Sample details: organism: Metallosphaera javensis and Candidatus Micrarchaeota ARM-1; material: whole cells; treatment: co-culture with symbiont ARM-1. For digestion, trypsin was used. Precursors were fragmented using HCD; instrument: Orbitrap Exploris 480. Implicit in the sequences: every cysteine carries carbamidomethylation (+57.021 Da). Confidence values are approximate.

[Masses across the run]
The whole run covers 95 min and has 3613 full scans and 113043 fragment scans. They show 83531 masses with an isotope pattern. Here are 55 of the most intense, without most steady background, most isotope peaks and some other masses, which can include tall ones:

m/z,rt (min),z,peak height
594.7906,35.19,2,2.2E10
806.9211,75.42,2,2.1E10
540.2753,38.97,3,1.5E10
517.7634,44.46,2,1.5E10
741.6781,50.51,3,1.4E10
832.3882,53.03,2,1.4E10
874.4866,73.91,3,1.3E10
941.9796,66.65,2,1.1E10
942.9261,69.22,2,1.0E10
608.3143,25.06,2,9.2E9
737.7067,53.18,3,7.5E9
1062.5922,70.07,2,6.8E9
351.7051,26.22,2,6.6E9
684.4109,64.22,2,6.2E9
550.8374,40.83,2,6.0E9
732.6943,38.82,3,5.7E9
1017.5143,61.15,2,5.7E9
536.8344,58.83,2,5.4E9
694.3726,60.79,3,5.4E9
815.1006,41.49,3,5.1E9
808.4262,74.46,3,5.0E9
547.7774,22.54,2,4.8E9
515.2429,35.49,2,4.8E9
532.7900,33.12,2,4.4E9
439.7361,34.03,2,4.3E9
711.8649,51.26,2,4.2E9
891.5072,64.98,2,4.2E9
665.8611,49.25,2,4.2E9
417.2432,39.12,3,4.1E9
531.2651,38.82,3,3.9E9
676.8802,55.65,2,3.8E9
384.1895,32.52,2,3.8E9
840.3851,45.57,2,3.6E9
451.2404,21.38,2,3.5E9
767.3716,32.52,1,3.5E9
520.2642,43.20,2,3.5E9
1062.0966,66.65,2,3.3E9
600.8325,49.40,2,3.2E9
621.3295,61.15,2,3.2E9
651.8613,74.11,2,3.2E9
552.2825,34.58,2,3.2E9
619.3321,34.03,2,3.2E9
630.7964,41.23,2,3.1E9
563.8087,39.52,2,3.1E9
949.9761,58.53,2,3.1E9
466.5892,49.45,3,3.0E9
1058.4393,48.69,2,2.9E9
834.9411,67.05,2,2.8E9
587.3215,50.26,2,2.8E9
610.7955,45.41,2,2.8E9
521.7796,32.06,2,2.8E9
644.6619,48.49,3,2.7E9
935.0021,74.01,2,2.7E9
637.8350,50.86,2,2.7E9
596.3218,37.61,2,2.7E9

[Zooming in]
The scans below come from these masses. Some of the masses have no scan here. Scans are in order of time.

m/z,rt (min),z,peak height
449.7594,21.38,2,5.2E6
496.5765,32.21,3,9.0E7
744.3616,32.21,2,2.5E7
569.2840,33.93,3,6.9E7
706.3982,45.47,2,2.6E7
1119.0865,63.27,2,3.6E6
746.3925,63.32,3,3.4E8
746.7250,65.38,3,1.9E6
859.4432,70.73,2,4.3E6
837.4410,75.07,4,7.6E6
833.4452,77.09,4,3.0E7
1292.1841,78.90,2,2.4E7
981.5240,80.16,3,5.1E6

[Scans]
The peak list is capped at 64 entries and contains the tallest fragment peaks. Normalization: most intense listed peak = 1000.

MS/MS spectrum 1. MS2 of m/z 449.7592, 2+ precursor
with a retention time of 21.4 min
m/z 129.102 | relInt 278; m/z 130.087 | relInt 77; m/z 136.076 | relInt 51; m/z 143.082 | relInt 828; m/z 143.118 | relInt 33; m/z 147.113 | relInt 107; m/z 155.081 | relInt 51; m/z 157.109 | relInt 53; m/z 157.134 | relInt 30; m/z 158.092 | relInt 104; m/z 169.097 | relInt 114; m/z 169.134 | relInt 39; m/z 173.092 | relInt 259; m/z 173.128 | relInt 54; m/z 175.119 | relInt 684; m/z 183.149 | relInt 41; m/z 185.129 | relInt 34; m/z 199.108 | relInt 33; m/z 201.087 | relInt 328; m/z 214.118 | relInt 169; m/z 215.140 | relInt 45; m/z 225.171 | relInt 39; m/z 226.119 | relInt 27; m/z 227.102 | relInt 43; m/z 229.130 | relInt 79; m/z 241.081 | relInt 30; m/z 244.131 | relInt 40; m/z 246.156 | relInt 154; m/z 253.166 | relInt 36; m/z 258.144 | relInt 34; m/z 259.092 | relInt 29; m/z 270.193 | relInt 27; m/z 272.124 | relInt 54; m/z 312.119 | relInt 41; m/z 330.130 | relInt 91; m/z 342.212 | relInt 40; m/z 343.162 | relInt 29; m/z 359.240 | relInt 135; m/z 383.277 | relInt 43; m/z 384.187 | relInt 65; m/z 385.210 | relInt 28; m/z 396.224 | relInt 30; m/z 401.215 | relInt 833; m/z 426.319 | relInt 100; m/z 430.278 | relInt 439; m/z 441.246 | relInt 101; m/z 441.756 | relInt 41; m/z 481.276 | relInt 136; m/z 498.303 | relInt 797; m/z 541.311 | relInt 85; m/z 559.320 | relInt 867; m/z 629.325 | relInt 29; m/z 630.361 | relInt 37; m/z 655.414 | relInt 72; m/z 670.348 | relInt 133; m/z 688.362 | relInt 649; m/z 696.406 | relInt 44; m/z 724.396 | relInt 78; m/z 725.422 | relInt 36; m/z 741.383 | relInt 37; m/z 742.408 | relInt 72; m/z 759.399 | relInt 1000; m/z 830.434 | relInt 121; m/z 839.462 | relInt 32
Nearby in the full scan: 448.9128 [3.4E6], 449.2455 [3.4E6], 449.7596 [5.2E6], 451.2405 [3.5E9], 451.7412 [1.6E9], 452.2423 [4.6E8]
Shortlist:
1. RLLDPER: confident
Fragment assignments:
| m/z | ion |
|---|---|
| 175.119 | y1 |
| 401.215 | y3 |
| 629.325 | y5 |
| 742.408 | y6 |
| 270.193 | b2 |
| 383.277 | b3 |
| 498.303 | b4 |
| 724.396 | b6 |
| 157.109 | y1-H2O |
| 158.092 | y1-NH3 |
| 384.187 | y3-NH3 |
| 253.166 | b2-NH3 |
| 481.276 | b4-NH3 |
| 696.406 | a6 |
| 441.246 | p-NH3++ |

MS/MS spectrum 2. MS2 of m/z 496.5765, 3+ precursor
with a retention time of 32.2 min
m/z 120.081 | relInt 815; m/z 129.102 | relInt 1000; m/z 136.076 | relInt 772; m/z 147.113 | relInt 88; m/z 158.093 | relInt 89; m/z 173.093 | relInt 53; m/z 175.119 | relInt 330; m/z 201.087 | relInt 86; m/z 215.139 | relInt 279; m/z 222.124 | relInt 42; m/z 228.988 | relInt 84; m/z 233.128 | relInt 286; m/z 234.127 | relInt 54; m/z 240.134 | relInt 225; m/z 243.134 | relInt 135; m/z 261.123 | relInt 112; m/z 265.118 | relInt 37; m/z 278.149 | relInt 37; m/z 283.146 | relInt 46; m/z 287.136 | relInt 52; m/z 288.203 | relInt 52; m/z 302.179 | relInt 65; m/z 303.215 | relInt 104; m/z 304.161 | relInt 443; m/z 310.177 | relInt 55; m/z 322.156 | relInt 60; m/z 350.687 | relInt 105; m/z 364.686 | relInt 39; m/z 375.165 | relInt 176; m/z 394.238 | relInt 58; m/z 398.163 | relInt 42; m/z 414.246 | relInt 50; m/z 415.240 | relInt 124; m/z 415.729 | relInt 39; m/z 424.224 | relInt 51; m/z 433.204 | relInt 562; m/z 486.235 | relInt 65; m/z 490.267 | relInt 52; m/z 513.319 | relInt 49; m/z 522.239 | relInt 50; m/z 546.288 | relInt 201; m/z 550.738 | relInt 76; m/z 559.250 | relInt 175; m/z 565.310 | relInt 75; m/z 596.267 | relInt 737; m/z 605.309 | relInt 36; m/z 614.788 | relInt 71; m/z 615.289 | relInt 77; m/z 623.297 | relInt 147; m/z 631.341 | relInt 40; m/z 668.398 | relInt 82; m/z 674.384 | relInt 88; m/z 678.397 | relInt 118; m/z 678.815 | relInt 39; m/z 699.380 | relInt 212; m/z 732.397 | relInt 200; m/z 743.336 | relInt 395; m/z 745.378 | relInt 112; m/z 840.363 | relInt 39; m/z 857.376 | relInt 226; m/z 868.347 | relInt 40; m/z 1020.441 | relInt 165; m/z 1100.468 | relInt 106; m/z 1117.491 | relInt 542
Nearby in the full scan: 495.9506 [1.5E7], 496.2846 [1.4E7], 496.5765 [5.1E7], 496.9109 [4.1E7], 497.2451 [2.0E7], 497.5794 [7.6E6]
Shortlist:
1. LEKPYNFYEER: confident
Fragment assignments:
| m/z | ion |
|---|---|
| 175.119 | y1 |
| 304.161 | y2 |
| 433.204 | y3 |
| 596.267 | y4 |
| 743.336 | y5 |
| 857.376 | y6 |
| 1020.441 | y7 |
| 1117.491 | y8 |
| 559.250 | y8++ |
| 623.297 | y9++ |
| 243.134 | b2 |
| 631.341 | b5 |
| 158.093 | y1-NH3 |
| 287.136 | y2-NH3 |
| 1100.468 | y8-NH3 |
| 550.738 | y8-NH3++ |
| 614.788 | y9-NH3++ |
| 678.815 | y10-H2O++ |
| 364.686 | b6-NH3++ |
| 215.139 | a2 |
| 233.128 | int PY-CO |
| 261.123 | int PY |
| 375.165 | int PYN |
| 120.081 | imm F |
| 136.076 | imm Y |
| 615.289 | y9-NH3++ isotope |
Probably mixed in: RGVTVADLKEEIR (3+), giving y2 288.203, b4 414.246, y4 546.288, y5 674.384, b7 699.380

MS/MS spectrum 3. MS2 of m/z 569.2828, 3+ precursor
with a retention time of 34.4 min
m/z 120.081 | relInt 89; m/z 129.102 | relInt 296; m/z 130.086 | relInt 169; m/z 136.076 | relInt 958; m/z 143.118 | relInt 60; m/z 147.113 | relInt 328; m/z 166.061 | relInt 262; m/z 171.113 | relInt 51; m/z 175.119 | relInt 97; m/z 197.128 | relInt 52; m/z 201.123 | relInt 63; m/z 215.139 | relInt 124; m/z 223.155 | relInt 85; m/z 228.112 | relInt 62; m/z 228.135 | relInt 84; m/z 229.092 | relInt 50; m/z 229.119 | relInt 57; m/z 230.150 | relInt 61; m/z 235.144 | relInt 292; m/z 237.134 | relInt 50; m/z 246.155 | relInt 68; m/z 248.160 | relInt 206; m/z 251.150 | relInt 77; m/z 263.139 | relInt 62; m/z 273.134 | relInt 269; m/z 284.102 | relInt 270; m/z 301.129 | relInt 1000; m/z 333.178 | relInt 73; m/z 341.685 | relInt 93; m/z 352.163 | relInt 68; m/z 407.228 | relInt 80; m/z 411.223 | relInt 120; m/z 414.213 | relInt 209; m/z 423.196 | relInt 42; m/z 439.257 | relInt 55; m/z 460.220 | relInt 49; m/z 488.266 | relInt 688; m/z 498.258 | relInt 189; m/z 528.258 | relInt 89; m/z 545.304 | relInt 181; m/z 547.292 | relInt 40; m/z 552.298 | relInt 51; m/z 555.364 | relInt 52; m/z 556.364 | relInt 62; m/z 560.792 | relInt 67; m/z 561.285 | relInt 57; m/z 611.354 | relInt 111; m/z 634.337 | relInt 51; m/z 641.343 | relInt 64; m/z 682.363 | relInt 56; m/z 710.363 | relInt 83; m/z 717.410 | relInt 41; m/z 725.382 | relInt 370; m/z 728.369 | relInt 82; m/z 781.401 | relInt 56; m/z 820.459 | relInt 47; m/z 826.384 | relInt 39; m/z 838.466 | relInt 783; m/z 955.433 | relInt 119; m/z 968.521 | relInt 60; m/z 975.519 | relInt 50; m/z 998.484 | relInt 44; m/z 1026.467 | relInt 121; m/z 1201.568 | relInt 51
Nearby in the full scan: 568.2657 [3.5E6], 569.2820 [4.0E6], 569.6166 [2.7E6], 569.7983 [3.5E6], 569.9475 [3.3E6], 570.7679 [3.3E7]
Shortlist:
1. YVEIDSTEAKYPYK: fairly confident
Fragment assignments:
| m/z | ion |
|---|---|
| 147.113 | y1 |
| 407.228 | y3 |
| 1201.568 | y10 |
| 263.139 | b2 |
| 129.102 | y1-H2O |
| 130.086 | y1-NH3 |
| 235.144 | a2 |
| 136.076 | imm Y |

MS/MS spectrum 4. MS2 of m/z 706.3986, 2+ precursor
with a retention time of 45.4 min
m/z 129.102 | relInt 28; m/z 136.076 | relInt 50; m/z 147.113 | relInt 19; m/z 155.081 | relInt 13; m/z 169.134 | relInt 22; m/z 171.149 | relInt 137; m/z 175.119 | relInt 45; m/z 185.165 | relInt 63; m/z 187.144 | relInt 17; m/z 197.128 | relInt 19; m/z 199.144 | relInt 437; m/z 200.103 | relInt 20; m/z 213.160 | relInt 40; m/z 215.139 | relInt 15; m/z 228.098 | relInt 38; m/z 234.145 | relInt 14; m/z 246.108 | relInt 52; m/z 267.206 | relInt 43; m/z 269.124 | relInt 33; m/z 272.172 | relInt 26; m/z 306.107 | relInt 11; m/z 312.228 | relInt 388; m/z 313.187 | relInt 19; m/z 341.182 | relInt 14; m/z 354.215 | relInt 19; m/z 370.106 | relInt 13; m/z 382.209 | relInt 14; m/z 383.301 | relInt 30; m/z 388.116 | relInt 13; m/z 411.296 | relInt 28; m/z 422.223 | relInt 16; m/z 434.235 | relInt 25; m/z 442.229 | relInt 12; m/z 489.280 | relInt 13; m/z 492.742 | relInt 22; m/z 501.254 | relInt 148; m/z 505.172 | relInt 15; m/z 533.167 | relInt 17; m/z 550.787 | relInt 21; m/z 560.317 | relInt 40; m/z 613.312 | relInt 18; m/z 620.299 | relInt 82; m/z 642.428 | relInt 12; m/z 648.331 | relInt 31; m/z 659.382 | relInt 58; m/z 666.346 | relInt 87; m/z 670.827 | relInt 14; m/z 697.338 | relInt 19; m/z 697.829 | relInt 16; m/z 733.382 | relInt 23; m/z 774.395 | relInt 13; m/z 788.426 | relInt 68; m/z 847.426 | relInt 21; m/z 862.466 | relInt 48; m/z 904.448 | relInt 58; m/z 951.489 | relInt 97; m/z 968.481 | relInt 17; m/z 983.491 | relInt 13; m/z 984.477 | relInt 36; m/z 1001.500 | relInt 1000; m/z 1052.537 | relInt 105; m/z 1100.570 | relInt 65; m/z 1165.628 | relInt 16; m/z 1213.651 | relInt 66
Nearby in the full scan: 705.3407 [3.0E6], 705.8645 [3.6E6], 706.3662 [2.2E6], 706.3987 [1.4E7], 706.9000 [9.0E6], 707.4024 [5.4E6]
Shortlist:
1. VVLVPGNIGETSAR: confident
Fragment assignments:
| m/z | ion |
|---|---|
| 175.119 | y1 |
| 434.235 | y4 |
| 620.299 | y6 |
| 733.382 | y7 |
| 847.426 | y8 |
| 904.448 | y9 |
| 1001.500 | y10 |
| 501.254 | y10++ |
| 1100.570 | y11 |
| 550.787 | y11++ |
| 1213.651 | y12 |
| 199.144 | b2 |
| 312.228 | b3 |
| 411.296 | b4 |
| 983.491 | y10-H2O |
| 984.477 | y10-NH3 |
| 492.742 | y10-NH3++ |
| 171.149 | a2 |
| 383.301 | a4 |
| 155.081 | int PG |
| 169.134 | int VP-CO |
| 185.165 | int VL-CO |
| 197.128 | int VP |
| 213.160 | int VL |
| 269.124 | int PGN |
| 382.209 | int PGNI |

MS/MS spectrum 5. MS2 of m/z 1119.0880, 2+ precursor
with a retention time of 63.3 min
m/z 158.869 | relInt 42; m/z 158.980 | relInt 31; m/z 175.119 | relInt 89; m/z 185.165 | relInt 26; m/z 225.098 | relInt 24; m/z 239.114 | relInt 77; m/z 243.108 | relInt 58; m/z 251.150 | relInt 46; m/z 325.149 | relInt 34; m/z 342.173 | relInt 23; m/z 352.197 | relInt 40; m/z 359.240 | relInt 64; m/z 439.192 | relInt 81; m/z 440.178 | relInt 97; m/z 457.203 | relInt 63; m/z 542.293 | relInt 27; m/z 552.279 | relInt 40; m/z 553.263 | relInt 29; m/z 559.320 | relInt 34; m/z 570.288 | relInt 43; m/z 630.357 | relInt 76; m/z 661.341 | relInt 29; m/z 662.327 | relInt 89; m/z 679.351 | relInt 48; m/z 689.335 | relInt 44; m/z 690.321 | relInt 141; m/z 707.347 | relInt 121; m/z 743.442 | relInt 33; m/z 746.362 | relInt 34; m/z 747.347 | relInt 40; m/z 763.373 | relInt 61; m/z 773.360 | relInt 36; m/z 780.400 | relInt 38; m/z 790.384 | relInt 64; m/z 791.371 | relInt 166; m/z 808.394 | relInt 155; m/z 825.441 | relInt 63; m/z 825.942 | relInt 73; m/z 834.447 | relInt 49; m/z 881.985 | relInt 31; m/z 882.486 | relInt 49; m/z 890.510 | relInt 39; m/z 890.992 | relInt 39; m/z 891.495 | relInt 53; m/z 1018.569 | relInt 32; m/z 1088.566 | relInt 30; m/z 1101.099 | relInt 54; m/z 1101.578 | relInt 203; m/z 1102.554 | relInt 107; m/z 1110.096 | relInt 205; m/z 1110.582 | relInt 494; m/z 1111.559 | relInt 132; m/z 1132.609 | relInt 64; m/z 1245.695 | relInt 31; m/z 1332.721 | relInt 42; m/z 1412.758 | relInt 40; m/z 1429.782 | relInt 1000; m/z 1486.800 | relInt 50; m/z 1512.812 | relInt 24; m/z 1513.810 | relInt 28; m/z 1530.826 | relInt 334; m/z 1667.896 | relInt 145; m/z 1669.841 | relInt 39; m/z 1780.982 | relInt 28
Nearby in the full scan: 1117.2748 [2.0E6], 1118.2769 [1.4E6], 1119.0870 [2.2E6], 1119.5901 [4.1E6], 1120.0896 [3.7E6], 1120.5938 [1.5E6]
Shortlist:
1. QNVDLHTPSLNQFIAAEAIR: confident
Fragment assignments:
| m/z | ion |
|---|---|
| 175.119 | y1 |
| 359.240 | y3 |
| 559.320 | y5 |
| 630.357 | y6 |
| 743.442 | y7 |
| 890.510 | y8 |
| 1018.569 | y9 |
| 1132.609 | y10 |
| 1245.695 | y11 |
| 1332.721 | y12 |
| 1429.782 | y13 |
| 1530.826 | y14 |
| 1667.896 | y15 |
| 834.447 | y15++ |
| 1780.982 | y16 |
| 890.992 | y16++ |
| 243.108 | b2 |
| 342.173 | b3 |
| 457.203 | b4 |
| 570.288 | b5 |
| 707.347 | b6 |
| 808.394 | b7 |
| 542.293 | y5-NH3 |
| 1412.758 | y13-NH3 |
| 1512.812 | y14-H2O |
| 1513.810 | y14-NH3 |
| 825.441 | y15-H2O++ |
| 881.985 | y16-H2O++ |
| 225.098 | b2-H2O |
| 325.149 | b3-NH3 |
| 439.192 | b4-H2O |
| 440.178 | b4-NH3 |
| 552.279 | b5-H2O |
| 553.263 | b5-NH3 |
| 689.335 | b6-H2O |
| 690.321 | b6-NH3 |
| 790.384 | b7-H2O |
| 791.371 | b7-NH3 |
| 679.351 | a6 |
| 780.400 | a7 |
| 1110.582 | p-NH3++ |
| 239.114 | int HT |
| 251.150 | int LH |
| 352.197 | int LHT |
| 825.942 | y15-H2O++ isotope |
| 882.486 | y16-H2O++ isotope |
| 891.495 | y16++ isotope |

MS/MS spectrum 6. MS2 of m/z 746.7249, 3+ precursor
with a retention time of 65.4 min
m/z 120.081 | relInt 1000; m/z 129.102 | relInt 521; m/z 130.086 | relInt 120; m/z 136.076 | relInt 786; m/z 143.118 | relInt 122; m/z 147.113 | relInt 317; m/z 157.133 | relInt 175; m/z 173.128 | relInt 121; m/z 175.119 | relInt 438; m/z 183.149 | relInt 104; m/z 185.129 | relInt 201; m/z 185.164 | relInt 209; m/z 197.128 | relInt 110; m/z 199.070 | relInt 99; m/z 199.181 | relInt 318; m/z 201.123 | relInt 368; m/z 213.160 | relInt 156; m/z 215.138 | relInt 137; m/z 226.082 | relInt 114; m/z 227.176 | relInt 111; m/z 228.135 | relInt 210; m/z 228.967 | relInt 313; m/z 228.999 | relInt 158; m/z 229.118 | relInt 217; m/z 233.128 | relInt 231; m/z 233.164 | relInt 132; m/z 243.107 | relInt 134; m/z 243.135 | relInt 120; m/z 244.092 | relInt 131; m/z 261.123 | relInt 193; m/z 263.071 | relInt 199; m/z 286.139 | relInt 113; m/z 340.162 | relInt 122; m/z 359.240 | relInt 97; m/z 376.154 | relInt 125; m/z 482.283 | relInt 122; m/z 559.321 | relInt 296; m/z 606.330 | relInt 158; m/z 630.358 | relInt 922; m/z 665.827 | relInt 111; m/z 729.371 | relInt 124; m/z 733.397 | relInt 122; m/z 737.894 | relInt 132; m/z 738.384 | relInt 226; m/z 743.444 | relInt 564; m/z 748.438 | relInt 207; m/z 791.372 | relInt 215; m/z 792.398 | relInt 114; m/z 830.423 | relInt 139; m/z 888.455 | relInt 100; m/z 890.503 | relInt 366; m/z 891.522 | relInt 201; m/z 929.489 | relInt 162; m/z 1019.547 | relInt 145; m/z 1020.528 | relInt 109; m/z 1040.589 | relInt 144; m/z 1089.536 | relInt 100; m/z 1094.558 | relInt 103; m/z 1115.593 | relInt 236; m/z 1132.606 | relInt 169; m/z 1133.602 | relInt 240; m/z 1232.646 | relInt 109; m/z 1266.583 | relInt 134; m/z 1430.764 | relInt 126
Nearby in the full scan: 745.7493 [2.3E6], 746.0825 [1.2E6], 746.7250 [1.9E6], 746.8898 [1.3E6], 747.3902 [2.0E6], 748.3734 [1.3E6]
Compared with scan 5, the neutral mass is about 0.99 Da heavier. Shared peaks include that scan's b2, y1, y3, y5, y6, y7 and y8. Shifted by that mass: that scan's y9 to 1019.547, y10 to 1133.602, y13 to 1430.764.
Shortlist:
1. QNVDLHTPSLNQ(deam)FIAAEAIR: leaning
2. QN(deam)VDLHTPSLNQFIAAEAIR: doubtful
3. QNVDLHTPSLN(deam)QFIAAEAIR: doubtful
4. QNVDLHTPSLNQFIAAEAIR picked at isotope +1: doubtful
Fragment assignments (best match):
| m/z | ion |
|---|---|
| 175.119 | y1 |
| 359.240 | y3 |
| 559.321 | y5 |
| 630.358 | y6 |
| 743.444 | y7 |
| 890.503 | y8 |
| 1019.547 | y9 |
| 1133.602 | y10 |
| 1430.764 | y13 |
| 243.107 | b2 |
| 1115.593 | y10-H2O |
| 226.082 | b2-NH3 |
| 791.372 | b7-NH3 |
| 665.827 | b12-H2O++ |
| 286.139 | int TPS |
| 120.081 | imm F |

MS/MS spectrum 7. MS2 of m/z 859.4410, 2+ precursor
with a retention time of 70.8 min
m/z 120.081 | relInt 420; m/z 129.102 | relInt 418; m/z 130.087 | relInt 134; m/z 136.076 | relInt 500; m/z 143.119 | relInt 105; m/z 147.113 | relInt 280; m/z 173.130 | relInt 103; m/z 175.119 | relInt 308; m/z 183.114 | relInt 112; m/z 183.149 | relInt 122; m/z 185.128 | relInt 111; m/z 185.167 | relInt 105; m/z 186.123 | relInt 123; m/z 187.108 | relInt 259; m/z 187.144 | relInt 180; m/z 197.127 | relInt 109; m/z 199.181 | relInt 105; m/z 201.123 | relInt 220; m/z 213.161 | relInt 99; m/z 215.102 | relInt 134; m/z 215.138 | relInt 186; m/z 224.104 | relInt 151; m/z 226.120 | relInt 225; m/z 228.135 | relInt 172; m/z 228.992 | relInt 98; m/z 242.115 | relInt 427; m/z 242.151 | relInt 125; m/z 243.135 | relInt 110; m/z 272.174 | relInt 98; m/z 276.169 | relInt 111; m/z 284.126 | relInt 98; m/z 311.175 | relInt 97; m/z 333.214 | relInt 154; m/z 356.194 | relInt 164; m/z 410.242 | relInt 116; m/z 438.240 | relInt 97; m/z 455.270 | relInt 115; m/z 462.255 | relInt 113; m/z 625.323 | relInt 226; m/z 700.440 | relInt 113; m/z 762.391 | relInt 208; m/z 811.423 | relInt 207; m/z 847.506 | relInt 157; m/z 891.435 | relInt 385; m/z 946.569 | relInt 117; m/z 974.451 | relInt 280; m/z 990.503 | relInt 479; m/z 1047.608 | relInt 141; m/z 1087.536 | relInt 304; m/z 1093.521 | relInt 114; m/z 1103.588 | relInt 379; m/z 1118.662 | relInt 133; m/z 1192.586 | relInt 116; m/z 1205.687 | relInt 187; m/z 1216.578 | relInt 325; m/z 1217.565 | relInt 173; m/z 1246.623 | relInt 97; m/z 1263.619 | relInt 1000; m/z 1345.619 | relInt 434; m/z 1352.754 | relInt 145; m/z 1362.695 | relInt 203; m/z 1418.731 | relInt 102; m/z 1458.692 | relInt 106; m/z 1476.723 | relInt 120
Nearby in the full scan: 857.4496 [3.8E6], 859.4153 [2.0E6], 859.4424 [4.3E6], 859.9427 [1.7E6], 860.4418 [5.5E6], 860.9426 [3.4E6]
Shortlist:
1. AGINVCLVENMLQTR: confident
Fragment assignments:
| m/z | ion |
|---|---|
| 175.119 | y1 |
| 276.169 | y2 |
| 762.391 | y6 |
| 891.435 | y7 |
| 990.503 | y8 |
| 1103.588 | y9 |
| 1263.619 | y10 |
| 1362.695 | y11 |
| 1476.723 | y12 |
| 242.151 | b3 |
| 356.194 | b4 |
| 455.270 | b5 |
| 438.240 | b5-NH3 |

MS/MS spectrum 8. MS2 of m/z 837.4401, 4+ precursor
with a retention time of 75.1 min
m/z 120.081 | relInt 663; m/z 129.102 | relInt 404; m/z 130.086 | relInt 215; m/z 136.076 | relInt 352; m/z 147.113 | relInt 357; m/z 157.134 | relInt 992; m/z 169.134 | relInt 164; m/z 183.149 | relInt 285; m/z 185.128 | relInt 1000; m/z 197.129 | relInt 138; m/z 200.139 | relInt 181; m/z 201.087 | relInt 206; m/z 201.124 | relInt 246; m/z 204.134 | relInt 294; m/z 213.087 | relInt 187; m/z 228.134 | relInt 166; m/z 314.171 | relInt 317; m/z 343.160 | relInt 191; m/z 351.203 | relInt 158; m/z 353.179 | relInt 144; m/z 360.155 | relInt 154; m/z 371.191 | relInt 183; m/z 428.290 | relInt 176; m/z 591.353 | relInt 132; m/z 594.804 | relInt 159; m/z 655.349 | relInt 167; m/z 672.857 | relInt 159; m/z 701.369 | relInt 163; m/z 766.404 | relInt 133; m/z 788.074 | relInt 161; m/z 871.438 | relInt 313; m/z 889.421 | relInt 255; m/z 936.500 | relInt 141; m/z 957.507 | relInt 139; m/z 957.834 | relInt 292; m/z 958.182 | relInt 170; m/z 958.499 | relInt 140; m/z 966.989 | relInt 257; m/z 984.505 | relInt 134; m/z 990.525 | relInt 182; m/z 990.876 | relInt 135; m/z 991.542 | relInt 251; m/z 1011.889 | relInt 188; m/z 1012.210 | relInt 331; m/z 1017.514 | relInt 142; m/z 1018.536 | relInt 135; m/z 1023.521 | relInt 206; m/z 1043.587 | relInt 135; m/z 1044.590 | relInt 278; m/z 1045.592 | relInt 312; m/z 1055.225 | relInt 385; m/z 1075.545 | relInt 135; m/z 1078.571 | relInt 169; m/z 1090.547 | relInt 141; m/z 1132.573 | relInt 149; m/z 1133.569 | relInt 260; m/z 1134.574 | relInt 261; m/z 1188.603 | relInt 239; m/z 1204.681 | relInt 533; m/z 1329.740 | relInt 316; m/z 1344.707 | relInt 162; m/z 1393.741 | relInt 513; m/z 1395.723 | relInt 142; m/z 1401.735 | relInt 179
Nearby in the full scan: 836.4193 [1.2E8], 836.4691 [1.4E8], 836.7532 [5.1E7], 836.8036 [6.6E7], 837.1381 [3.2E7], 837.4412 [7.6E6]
Shortlist:
1. LAEYSGRPTVNLLSDLSHPLQAITDFM(ox)TIK: fairly confident
Fragment assignments:
| m/z | ion |
|---|---|
| 147.113 | y1 |
| 655.349 | y5 |
| 984.505 | y8 |
| 1393.741 | y12 |
| 966.989 | y17++ |
| 957.507 | y26+++ |
| 185.128 | b2 |
| 314.171 | b3 |
| 1188.603 | b11 |
| 594.804 | b11++ |
| 129.102 | y1-H2O |
| 130.086 | y1-NH3 |
| 591.353 | y5-CH4SO |
| 991.542 | y9-CH4SO |
| 1329.740 | y12-CH4SO |
| 1017.514 | b19-NH3++ |
| 157.134 | a2 |
| 120.081 | imm F |
| 136.076 | imm Y |
| 957.834 | y26+++ isotope |

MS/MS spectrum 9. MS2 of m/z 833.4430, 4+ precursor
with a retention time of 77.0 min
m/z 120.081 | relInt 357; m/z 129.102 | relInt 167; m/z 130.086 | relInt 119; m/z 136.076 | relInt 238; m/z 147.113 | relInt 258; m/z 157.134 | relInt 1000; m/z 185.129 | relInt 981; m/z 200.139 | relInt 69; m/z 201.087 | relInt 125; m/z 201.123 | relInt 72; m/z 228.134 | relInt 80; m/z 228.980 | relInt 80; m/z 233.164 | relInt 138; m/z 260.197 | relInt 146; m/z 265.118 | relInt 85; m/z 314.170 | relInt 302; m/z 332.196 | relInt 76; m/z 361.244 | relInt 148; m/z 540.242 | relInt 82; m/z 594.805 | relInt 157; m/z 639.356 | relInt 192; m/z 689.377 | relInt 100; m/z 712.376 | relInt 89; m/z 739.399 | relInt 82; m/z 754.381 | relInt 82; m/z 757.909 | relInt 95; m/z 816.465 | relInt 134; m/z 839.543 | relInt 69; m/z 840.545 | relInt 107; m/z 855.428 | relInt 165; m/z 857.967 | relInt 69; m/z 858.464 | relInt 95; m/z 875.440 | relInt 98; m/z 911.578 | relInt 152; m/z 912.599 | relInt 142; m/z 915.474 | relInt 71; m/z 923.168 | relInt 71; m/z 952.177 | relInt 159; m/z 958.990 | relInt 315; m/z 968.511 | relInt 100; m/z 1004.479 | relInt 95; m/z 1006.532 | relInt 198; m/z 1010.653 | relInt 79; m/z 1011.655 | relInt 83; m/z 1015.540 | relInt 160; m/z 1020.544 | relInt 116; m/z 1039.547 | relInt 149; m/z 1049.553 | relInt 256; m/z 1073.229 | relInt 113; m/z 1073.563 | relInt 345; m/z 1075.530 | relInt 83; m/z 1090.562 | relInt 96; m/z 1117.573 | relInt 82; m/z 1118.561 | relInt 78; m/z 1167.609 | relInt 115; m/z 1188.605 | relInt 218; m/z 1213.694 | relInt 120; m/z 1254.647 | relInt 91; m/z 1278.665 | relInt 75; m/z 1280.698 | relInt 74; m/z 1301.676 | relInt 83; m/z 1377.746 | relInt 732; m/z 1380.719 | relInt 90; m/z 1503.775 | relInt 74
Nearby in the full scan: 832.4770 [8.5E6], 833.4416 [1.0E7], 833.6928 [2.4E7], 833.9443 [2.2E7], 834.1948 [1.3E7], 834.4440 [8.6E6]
Compared with scan 8, the neutral mass is about 15.99 Da lighter. Recurring here: scan 8's b2, b3, b11, b11++ and y1. Shifted by that mass, divided by the ion's charge: scan 8's y5 to 639.356, y8 to 968.511, y12 to 1377.746, y17++ to 958.990, y26+++ to 952.177.
Shortlist:
1. LAEYSGRPTVNLLSDLSHPLQAITDFMTIK: confident
Fragment assignments:
| m/z | ion |
|---|---|
| 147.113 | y1 |
| 260.197 | y2 |
| 361.244 | y3 |
| 639.356 | y5 |
| 754.381 | y6 |
| 855.428 | y7 |
| 968.511 | y8 |
| 1039.547 | y9 |
| 1167.609 | y10 |
| 1280.698 | y11 |
| 1377.746 | y12 |
| 689.377 | y12++ |
| 757.909 | y13++ |
| 857.967 | y15++ |
| 915.474 | y16++ |
| 958.990 | y17++ |
| 1015.540 | y18++ |
| 923.168 | y25+++ |
| 952.177 | y26+++ |
| 1006.532 | y27+++ |
| 1049.553 | y28+++ |
| 1073.229 | y29+++ |
| 185.129 | b2 |
| 314.170 | b3 |
| 1188.605 | b11 |
| 594.805 | b11++ |
| 1301.676 | b12 |
| 129.102 | y1-H2O |
| 130.086 | y1-NH3 |
| 1073.563 | b20-H2O++ |
| 157.134 | a2 |
| 200.139 | int NL-CO |
| 201.087 | int AE |
| 201.123 | int TV |
| 228.134 | int NL |
| 120.081 | imm F |
| 136.076 | imm Y |
| 858.464 | y15++ isotope |

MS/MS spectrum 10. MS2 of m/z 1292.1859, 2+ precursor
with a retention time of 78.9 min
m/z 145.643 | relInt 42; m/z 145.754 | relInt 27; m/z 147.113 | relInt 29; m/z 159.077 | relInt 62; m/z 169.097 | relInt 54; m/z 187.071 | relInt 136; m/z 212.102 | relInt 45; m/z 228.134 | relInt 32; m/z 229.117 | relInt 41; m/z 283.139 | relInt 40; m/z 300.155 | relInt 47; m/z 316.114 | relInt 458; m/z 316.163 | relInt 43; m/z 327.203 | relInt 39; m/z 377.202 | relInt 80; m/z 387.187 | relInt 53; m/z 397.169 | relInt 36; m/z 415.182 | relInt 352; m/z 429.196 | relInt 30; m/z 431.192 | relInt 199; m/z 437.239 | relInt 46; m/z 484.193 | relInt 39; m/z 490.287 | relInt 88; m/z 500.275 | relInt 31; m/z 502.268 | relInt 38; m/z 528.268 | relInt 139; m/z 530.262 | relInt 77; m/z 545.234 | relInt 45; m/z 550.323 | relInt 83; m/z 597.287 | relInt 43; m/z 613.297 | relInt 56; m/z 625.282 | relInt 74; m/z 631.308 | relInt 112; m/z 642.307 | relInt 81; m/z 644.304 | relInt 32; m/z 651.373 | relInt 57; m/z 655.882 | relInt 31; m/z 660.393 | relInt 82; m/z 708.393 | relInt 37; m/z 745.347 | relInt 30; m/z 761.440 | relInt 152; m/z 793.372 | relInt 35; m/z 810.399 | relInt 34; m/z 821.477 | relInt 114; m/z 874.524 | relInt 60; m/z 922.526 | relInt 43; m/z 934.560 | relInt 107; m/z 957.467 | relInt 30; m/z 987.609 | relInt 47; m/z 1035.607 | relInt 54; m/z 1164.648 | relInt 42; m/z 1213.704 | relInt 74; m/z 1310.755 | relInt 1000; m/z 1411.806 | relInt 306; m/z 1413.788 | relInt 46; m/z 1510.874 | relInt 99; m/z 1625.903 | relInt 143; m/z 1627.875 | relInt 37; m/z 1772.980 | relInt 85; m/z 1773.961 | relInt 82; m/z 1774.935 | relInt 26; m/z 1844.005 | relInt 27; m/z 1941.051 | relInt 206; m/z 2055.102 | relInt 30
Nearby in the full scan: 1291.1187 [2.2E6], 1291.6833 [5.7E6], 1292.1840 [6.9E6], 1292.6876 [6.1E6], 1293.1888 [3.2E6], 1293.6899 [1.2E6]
Shortlist:
1. DAEVLNPAFDVTPPELITGIITEK picked at isotope +1: confident
Fragment assignments:
| m/z | ion |
|---|---|
| 147.113 | y1 |
| 377.202 | y3 |
| 490.287 | y4 |
| 660.393 | y6 |
| 761.440 | y7 |
| 874.524 | y8 |
| 987.609 | y9 |
| 1213.704 | y11 |
| 1310.755 | y12 |
| 655.882 | y12++ |
| 1411.806 | y13 |
| 1510.874 | y14 |
| 1625.903 | y15 |
| 1772.980 | y16 |
| 1844.005 | y17 |
| 1941.051 | y18 |
| 2055.102 | y19 |
| 187.071 | b2 |
| 316.114 | b3 |
| 415.182 | b4 |
| 528.268 | b5 |
| 642.307 | b6 |
| 810.399 | b8 |
| 957.467 | b9 |
| 397.169 | b4-H2O |
| 625.282 | b6-NH3 |
| 793.372 | b8-NH3 |
| 159.077 | a2 |
| 387.187 | a4 |
| 500.275 | a5 |
| 169.097 | int PA |
| 212.102 | int NP |
| 228.134 | int LN |
| 229.117 | int EV |
| 283.139 | int NPA |
| 300.155 | int AEV |
| 316.163 | int PAF |
| 327.203 | int VLN |
| 431.192 | int PAFD |
| 437.239 | int PPEL |
| 530.262 | int PAFDV |
| 550.323 | int PPELI |
| 631.308 | int PAFDVT |
| 651.373 | int PPELIT |

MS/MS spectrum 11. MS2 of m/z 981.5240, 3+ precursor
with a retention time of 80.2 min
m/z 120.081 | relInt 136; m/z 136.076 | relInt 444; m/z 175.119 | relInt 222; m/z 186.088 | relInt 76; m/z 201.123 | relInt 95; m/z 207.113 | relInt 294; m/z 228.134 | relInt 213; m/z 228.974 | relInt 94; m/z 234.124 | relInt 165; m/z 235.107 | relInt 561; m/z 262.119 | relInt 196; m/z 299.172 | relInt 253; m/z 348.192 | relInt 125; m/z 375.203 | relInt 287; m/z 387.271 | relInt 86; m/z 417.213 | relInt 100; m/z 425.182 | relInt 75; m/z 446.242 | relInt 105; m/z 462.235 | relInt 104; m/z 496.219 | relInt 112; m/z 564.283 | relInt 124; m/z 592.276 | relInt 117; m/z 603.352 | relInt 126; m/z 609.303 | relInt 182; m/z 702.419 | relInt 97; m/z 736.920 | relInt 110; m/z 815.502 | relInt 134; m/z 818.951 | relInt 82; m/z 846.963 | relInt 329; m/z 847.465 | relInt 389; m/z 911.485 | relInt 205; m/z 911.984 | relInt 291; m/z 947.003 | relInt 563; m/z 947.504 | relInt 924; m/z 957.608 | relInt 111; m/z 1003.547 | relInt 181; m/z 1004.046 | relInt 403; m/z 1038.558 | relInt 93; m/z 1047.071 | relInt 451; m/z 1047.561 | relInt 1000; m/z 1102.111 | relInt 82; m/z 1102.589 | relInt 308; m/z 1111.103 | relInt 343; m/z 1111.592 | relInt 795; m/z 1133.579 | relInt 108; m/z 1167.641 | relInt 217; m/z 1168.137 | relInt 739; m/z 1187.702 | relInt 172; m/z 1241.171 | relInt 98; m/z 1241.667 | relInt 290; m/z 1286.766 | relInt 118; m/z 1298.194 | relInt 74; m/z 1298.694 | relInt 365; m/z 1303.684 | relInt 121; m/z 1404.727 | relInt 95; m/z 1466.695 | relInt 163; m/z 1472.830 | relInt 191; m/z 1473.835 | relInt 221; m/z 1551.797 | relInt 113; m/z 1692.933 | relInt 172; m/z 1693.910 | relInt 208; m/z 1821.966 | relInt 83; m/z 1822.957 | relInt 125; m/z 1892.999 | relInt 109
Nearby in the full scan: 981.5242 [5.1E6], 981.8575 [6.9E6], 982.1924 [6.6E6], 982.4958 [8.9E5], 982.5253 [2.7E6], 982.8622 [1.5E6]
Shortlist:
1. YAINFLQSIAEGYGEVTEK(me)LVSELVR: fairly confident
Fragment assignments:
| m/z | ion |
|---|---|
| 175.119 | y1 |
| 387.271 | y3 |
| 603.352 | y5 |
| 702.419 | y6 |
| 815.502 | y7 |
| 957.608 | y8 |
| 1187.702 | y10 |
| 1286.766 | y11 |
| 1472.830 | y13 |
| 736.920 | y13++ |
| 1692.933 | y15 |
| 846.963 | y15++ |
| 1821.966 | y16 |
| 911.485 | y16++ |
| 1892.999 | y17 |
| 947.003 | y17++ |
| 1003.547 | y18++ |
| 1047.071 | y19++ |
| 1111.103 | y20++ |
| 1167.641 | y21++ |
| 1241.171 | y22++ |
| 1298.194 | y23++ |
| 235.107 | b2 |
| 348.192 | b3 |
| 462.235 | b4 |
| 609.303 | b5 |
| 1038.558 | y19-NH3++ |
| 1102.589 | y20-NH3++ |
| 592.276 | b5-NH3 |
| 207.113 | a2 |
| 201.123 | int SI |
| 228.134 | int IN |
| 234.124 | int NF-CO |
| 262.119 | int NF |
| 299.172 | int AIN |
| 375.203 | int INF |
| 446.242 | int AINF |
| 120.081 | imm F |
| 136.076 | imm Y |
| 847.465 | y15++ isotope |
| 911.984 | y16++ isotope |
| 947.504 | y17++ isotope |
| 1004.046 | y18++ isotope |
| 1473.835 | y13 isotope |
| 1822.957 | y16 isotope |

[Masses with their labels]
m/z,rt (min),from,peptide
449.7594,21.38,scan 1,RLLDPER
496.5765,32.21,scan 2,LEKPYNFYEER
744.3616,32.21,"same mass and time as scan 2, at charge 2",LEKPYNFYEER
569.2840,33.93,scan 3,YVEIDSTEAKYPYK
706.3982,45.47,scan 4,VVLVPGNIGETSAR
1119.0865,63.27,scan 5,QNVDLHTPSLNQFIAAEAIR
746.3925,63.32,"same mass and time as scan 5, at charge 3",QNVDLHTPSLNQFIAAEAIR
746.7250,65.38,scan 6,QNVDLHTPSLNQ(deam)FIAAEAIR (modification uncertain)
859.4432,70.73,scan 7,AGINVCLVENMLQTR
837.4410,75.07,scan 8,LAEYSGRPTVNLLSDLSHPLQAITDFM(ox)TIK
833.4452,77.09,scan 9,LAEYSGRPTVNLLSDLSHPLQAITDFMTIK
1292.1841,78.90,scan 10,DAEVLNPAFDVTPPELITGIITEK picked at isotope +1
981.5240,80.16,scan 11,YAINFLQSIAEGYGEVTEK(me)LVSELVR